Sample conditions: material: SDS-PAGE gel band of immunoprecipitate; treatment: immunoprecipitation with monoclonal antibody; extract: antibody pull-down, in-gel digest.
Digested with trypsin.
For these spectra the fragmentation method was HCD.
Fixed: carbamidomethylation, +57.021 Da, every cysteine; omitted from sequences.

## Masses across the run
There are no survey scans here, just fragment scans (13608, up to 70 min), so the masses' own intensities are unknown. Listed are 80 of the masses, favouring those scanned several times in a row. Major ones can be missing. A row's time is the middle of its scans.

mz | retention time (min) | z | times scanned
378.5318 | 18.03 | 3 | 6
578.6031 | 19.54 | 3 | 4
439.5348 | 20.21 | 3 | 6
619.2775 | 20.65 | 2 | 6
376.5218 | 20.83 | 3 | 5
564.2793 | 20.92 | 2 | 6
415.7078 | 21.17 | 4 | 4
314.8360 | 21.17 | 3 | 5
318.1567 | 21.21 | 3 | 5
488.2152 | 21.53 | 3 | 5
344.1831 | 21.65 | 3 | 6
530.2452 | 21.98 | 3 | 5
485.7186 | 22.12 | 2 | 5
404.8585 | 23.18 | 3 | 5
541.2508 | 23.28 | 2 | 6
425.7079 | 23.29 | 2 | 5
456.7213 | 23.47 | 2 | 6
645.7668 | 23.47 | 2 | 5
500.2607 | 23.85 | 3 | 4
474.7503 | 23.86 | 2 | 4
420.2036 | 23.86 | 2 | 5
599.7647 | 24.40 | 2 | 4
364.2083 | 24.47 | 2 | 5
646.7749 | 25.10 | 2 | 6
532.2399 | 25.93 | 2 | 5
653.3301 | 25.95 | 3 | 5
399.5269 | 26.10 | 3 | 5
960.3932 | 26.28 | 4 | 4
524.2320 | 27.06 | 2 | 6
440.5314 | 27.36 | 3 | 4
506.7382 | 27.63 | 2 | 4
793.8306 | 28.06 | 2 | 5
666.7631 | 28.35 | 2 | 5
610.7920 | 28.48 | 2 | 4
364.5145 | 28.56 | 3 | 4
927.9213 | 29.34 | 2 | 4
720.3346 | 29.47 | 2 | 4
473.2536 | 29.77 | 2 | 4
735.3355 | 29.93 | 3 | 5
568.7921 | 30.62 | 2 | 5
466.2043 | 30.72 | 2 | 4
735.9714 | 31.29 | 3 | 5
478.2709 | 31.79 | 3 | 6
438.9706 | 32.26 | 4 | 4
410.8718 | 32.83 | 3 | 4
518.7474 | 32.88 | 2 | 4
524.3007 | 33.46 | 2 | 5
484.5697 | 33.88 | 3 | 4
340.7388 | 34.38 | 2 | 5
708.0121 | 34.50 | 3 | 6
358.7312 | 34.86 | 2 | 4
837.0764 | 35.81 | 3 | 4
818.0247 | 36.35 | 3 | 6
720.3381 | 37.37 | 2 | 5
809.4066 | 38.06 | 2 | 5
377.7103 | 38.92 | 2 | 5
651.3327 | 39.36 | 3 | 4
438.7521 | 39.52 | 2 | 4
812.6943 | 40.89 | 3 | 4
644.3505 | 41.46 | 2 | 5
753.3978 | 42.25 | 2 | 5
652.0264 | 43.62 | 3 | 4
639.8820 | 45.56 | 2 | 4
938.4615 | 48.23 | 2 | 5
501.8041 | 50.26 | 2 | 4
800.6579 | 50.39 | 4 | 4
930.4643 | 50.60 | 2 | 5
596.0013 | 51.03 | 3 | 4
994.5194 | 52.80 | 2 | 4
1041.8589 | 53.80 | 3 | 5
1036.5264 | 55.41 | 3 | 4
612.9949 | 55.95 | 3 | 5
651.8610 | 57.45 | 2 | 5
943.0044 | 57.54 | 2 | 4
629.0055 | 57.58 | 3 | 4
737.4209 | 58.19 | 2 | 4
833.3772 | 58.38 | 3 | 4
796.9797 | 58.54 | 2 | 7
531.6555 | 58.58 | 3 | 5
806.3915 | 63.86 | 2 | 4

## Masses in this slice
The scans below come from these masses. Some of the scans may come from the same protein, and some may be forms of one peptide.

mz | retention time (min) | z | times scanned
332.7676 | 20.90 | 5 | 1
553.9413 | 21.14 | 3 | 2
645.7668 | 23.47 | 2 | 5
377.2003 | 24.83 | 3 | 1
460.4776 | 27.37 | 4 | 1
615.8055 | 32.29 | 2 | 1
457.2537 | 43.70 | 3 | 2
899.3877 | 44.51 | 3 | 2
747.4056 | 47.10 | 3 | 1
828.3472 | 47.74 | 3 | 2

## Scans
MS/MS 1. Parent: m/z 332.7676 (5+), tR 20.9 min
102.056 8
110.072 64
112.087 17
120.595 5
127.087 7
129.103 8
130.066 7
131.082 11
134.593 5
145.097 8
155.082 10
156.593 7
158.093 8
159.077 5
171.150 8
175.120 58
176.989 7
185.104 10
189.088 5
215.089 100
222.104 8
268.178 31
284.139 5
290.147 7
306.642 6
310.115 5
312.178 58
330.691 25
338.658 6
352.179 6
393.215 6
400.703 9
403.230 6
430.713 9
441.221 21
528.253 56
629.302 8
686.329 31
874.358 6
Peak identities:
y(1) 175.120
y(2) 312.178
y(2) 2+ 156.593
y(3) 441.221
y(4) 528.253
y(5) 629.302
y(6) 686.329
y(1)-NH3 158.093
y(5)-NH3 2+ 306.642
b(2)-NH3 268.178
b(2)-NH3 2+ 134.593
b(7)-NH3 2+ 430.713
internal GP-CO 127.087
internal GT-CO 131.082
internal GP 155.082
internal GT 159.077
internal TS 189.088
internal PW 284.139
internal HDG 310.115
imm(E) 102.056
imm(H) 110.072
imm(R-NH3) 112.087
Call: KRPWHDGPGTSEHR
Probability: 90%
From: pre-mRNA 3' end processing protein WDR33 (WDR33, Q9C0J8, Homo sapiens)

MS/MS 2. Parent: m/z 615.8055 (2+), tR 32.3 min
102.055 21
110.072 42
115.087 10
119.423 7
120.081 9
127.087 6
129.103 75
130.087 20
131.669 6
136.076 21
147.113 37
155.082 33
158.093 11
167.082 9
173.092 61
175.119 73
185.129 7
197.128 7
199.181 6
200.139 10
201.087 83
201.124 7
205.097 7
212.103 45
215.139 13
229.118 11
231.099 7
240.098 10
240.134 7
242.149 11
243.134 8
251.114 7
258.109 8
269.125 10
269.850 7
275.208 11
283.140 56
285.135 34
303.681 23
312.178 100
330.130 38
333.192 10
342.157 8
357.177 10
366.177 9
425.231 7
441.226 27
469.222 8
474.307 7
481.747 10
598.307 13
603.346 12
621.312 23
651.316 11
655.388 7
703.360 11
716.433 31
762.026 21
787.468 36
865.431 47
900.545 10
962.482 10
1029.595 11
Peak identities:
y(1) 175.119
y(2) 312.178
y(5) 621.312
y(7) 865.431
y(8) 962.482
y(8) 2+ 481.747
b(3) 212.103
b(4) 269.125
b(5) 366.177
y(1)-NH3 158.093
b(4)-H2O 251.114
internal PPFPPD 651.316
imm(H) 110.072
imm(F) 120.081
Call: GGPGPPFPPDHR
Probability: 99%
From: pre-mRNA 3' end processing protein WDR33 (WDR33, Q9C0J8, Homo sapiens)

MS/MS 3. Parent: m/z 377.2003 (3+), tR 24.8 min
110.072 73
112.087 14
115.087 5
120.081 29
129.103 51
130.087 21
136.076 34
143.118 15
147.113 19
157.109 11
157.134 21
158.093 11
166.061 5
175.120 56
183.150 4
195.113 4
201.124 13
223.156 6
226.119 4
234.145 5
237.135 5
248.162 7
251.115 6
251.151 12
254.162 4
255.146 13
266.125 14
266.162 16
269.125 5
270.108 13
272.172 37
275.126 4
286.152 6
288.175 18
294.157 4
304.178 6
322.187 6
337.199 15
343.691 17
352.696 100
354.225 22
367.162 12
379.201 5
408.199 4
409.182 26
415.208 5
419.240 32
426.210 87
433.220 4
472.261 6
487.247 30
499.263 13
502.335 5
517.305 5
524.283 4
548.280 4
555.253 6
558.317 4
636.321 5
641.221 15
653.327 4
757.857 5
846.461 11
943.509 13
Peak identities:
y(1) 175.120
y(2) 272.172
y(3) 419.240
y(4) 2+ 288.175
y(5) 2+ 352.696
y(8) 2+ 487.247
b(2) 254.162
b(4) 426.210
b(5) 555.253
y(1)-H2O 157.109
y(1)-NH3 158.093
y(2)-NH3 255.146
y(4)-NH3 558.317
y(5)-H2O 2+ 343.691
b(2)-NH3 237.135
b(3)-NH3 294.157
b(4)-H2O 408.199
b(4)-NH3 409.182
b(5)-H2O 2+ 269.125
internal PGD 270.108
internal ER 286.152
internal RF 304.178
internal ERF-H2O 415.208
internal ERF 433.220
imm(R-NH3) 112.087
imm(F) 120.081
Call: RPGDERFPR
Probability: 99%
From: pre-mRNA 3' end processing protein WDR33 (WDR33, Q9C0J8, Homo sapiens)
Likely also present: LALHKPPLHHQSK [z=4] - y(1) 147.113, y(2) 234.145, y(4) 499.263, y(5) 636.321, y(7) 846.461, y(8) 943.509

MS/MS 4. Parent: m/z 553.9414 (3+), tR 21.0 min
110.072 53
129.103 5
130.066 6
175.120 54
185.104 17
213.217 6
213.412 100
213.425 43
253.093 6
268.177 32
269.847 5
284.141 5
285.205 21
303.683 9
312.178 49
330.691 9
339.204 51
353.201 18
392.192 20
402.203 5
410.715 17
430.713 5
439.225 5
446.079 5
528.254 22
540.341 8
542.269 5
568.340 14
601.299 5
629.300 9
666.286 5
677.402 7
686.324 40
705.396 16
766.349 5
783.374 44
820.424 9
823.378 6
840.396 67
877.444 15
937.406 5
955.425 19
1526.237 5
Same neutral mass as scan 1, at another charge and at about the same time. Shared peaks include scan 1's y(1), y(2), y(4), y(5) and y(6).
Peak identities:
y(1) 175.120
y(2) 312.178
y(4) 528.254
y(5) 629.300
y(6) 686.324
y(7) 783.374
y(7) 2+ 392.192
y(8) 840.396
y(9) 955.425
b(2) 285.205
b(4) 568.340
b(5) 705.396
b(5) 2+ 353.201
b(6) 820.424
b(6) 2+ 410.715
b(7) 877.444
b(7) 2+ 439.225
y(8)-NH3 823.378
y(9)-H2O 937.406
b(2)-NH3 268.177
b(6)-NH3 2+ 402.203
b(7)-NH3 2+ 430.713
b(11)-H2O 2+ 601.299
a(4) 540.341
a(5) 677.402
internal HD 253.093
internal PW 284.141
imm(H) 110.072
Call: KRPWHDGPGTSEHR
Probability: 99%
From: pre-mRNA 3' end processing protein WDR33 (WDR33, Q9C0J8, Homo sapiens)

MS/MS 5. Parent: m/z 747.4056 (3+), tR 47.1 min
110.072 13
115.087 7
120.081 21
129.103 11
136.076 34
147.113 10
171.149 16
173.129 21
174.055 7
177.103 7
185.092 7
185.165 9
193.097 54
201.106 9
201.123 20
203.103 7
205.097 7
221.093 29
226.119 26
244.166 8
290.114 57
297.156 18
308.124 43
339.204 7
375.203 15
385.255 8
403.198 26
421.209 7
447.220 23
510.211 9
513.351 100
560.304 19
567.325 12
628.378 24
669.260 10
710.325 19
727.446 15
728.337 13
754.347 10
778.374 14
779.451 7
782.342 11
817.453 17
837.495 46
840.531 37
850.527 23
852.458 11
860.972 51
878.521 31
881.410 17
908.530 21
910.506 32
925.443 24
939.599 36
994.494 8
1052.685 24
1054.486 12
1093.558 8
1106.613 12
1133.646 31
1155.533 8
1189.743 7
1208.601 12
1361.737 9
Peak identities:
y(1) 147.113
y(2) 244.166
y(4) 513.351
y(5) 628.378
y(6) 727.446
y(7) 840.531
y(8) 939.599
y(9) 1052.685
y(10) 1189.743
y(15) 2+ 817.453
y(16) 2+ 860.972
y(17) 2+ 910.506
b(2) 221.093
b(3) 308.124
b(4) 421.209
y(1)-H2O 129.103
y(16)-NH3 2+ 852.458
b(3)-H2O 290.114
b(4)-H2O 403.198
a(2) 193.097
internal SL-CO 173.129
internal SL 201.123
imm(H) 110.072
imm(Y) 136.076
Call: GYSLVSGGTDNHLVLVDLRPK
Probability: 99%
From: Serine hydroxymethyltransferase, mitochondrial (SHMT2, P34897, Homo sapiens)

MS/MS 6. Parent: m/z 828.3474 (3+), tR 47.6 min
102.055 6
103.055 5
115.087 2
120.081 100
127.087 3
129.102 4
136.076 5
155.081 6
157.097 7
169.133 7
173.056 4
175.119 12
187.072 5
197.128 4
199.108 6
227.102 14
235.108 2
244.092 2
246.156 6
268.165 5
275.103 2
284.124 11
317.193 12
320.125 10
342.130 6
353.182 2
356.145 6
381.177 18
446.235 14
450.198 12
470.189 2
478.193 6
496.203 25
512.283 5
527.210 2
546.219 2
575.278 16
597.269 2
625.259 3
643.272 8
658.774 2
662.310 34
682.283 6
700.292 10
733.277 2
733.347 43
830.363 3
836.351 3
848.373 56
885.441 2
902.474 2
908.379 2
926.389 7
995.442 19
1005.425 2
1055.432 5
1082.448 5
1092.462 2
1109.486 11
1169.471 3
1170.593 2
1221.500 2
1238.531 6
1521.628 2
Peak identities:
y(1) 175.119
y(2) 246.156
y(3) 317.193
y(4) 446.235
y(5) 575.278
y(6) 662.310
y(7) 733.347
y(8) 848.373
y(9) 995.442
y(10) 1109.486
y(11) 1238.531
y(18) 2+ 1005.425
y(20) 2+ 1082.448
b(2) 173.056
b(3) 320.125
b(7) 700.292
y(8)-H2O 830.363
y(10)-NH3 1092.462
y(11)-NH3 1221.500
b(7)-H2O 682.283
internal PG-CO 127.087
internal PG 155.081
internal DA 187.072
internal PE-CO 199.108
internal PE 227.102
internal EN 244.092
internal GPE 284.124
internal PED 342.130
internal PEE 356.145
internal PGPE 381.177
internal PEEN 470.189
internal PGPED 496.203
internal PEDFG 546.219
internal PGPEDF 643.272
imm(E) 102.055
imm(F) 120.081
Call: DGFPGPEDFGPEENFDASEEAAR
Probability: 99%
From: pre-mRNA 3' end processing protein WDR33 (WDR33, Q9C0J8, Homo sapiens)

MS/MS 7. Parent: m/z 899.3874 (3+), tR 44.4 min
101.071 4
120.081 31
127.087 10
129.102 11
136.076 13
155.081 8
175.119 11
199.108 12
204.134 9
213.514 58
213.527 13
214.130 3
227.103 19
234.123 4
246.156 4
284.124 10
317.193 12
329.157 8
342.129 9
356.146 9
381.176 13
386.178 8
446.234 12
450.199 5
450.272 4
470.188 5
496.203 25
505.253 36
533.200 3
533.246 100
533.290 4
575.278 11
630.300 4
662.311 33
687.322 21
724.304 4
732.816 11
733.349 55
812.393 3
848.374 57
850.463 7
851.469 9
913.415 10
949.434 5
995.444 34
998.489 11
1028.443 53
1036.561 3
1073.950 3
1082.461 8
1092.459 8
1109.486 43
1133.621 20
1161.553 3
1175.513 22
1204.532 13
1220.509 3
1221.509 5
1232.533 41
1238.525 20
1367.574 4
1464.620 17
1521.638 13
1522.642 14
Relative to scan 6, the neutral mass is about 213.12 Da heavier. The peaks in common include scan 6's y(5), y(6), y(7), y(8), y(9), y(10), y(11) and y(20) 2+. Shifted by that mass: that scan's b(2) to 386.178 (b(4) here), b(3) to 533.246 (b(5) here), b(7) to 913.415 (b(9) here).
Peak identities:
y(1) 175.119
y(2) 246.156
y(3) 317.193
y(4) 446.234
y(5) 575.278
y(6) 662.311
y(7) 733.349
y(8) 848.374
y(9) 995.444
y(10) 1109.486
y(11) 1238.525
y(12) 1367.574
y(13) 1464.620
y(13) 2+ 732.816
y(14) 1521.638
y(20) 2+ 1082.461
b(2) 214.130
b(3) 329.157
b(4) 386.178
b(5) 533.246
b(6) 630.300
b(7) 687.322
b(9) 913.415
b(10) 1028.443
b(11) 1175.513
b(12) 1232.533
y(10)-NH3 1092.459
y(11)-H2O 1220.509
y(11)-NH3 1221.509
y(13)-NH3 2+ 724.304
y(20)-NH3 2+ 1073.950
a(5) 505.253
a(12) 1204.532
internal PG-CO 127.087
internal PG 155.081
internal PE-CO 199.108
internal PE 227.103
internal GPE 284.124
internal PED 342.129
internal PEE 356.146
internal PGPE 381.176
internal PEEN 470.188
internal PGPED 496.203
imm(F) 120.081
y(14) M+1 1522.642
Call: GRDGFPGPEDFGPEENFDASEEAAR
Probability: 99%
From: pre-mRNA 3' end processing protein WDR33 (WDR33, Q9C0J8, Homo sapiens)

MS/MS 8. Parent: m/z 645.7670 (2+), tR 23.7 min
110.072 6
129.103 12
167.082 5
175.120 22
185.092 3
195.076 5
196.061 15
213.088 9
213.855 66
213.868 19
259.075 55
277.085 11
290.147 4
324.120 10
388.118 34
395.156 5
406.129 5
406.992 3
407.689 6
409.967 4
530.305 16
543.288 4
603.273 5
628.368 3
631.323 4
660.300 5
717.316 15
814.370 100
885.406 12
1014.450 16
Peak identities:
y(1) 175.120
y(2) 290.147
y(5) 603.273
y(6) 660.300
y(7) 717.316
y(8) 814.370
y(8) 2+ 407.689
y(9) 885.406
y(10) 1014.450
b(2) 277.085
b(3) 406.129
b(2)-CH4SO 213.088
b(2)-H2O 259.075
b(3)-H2O 388.118
internal PS-H2O 167.082
internal PS 185.092
Call: EM[+15.9949]EAPGGPSEDR
Probability: 99%
From: pre-mRNA 3' end processing protein WDR33 (WDR33, Q9C0J8, Homo sapiens)

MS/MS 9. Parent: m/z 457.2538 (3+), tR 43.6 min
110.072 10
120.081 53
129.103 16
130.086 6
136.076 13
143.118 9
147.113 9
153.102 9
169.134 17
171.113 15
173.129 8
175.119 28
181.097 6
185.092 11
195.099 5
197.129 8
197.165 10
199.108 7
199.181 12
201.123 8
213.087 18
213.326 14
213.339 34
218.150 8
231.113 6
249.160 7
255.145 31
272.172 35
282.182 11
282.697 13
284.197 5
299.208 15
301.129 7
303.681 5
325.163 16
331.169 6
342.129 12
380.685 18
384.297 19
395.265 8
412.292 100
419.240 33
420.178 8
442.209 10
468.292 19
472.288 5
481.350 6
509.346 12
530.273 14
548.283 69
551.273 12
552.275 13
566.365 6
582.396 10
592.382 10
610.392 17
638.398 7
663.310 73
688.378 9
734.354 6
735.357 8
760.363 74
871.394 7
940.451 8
Peak identities:
y(1) 175.119
y(2) 272.172
y(3) 419.240
y(4) 548.283
y(5) 663.310
y(6) 760.363
y(6) 2+ 380.685
b(3) 299.208
b(4) 412.292
b(5) 509.346
b(6) 610.392
y(2)-NH3 255.145
y(4)-H2O 530.273
y(8)-H2O 940.451
b(3)-NH3 282.182
b(4)-NH3 395.265
b(6)-H2O 592.382
a(4) 384.297
a(5) 481.350
a(6) 582.396
internal GL-CO 143.118
internal GL 171.113
internal PT-H2O 181.097
internal PD-CO 185.092
internal PT 199.108
internal PD 213.087
internal GLL 284.197
internal PDE 342.129
imm(F) 120.081
Call: KGLLPTPDEFPR
Probability: 99%
From: pre-mRNA 3' end processing protein WDR33 (WDR33, Q9C0J8, Homo sapiens)

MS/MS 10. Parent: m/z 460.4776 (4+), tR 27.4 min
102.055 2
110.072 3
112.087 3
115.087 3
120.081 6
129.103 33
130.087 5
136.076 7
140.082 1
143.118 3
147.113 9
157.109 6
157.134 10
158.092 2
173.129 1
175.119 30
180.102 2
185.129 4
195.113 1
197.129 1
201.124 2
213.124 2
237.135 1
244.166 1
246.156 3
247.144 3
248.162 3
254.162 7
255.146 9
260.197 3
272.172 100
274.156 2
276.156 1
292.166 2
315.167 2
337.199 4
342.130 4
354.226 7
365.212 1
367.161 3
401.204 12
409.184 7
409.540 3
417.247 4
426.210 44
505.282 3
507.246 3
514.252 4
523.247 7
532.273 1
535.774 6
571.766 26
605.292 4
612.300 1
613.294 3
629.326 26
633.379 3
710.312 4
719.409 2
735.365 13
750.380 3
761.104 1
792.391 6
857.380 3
Relative to scan 3, this peptide measures about 709.30 Da heavier. Recurring here: that scan's b(2), b(4), y(1) and y(2).
Peak identities:
y(1) 175.119
y(2) 272.172
y(5) 613.294
b(2) 254.162
b(4) 426.210
b(10) 3+ 409.540
b(13) 3+ 523.247
y(1)-H2O 157.109
y(1)-NH3 158.092
y(2)-NH3 255.146
y(6)-H2O 710.312
b(2)-NH3 237.135
b(4)-NH3 409.184
b(10)-NH3 2+ 605.292
internal DPE 342.130
imm(E) 102.055
imm(R-NH3) 112.087
imm(F) 120.081
Call: RPGDERFPRDPEDPR
Probability: 90%
From: pre-mRNA 3' end processing protein WDR33 (WDR33, Q9C0J8, Homo sapiens)

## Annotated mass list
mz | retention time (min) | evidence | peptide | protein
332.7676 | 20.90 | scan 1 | KRPWHDGPGTSEHR | WDR33
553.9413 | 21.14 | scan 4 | KRPWHDGPGTSEHR | WDR33
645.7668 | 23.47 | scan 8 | EM[+15.9949]EAPGGPSEDR | WDR33
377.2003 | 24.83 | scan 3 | RPGDERFPR | WDR33
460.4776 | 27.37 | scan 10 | RPGDERFPRDPEDPR | WDR33
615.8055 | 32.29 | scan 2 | GGPGPPFPPDHR | WDR33
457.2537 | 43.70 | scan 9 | KGLLPTPDEFPR | WDR33
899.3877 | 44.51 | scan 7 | GRDGFPGPEDFGPEENFDASEEAAR | WDR33
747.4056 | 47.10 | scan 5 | GYSLVSGGTDNHLVLVDLRPK | SHMT2
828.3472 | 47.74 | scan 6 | DGFPGPEDFGPEENFDASEEAAR | WDR33

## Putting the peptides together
- Scans 1, 2, 3, 4, 6, 7, 8, 9 and 10: 8 peptides of pre-mRNA 3' end processing protein WDR33 (WDR33, Q9C0J8, Homo sapiens). These scans cover residues 1048-1059, 1081-1095, 1120-1144, 1161-1172 and 1232-1257 of its 1336 residues.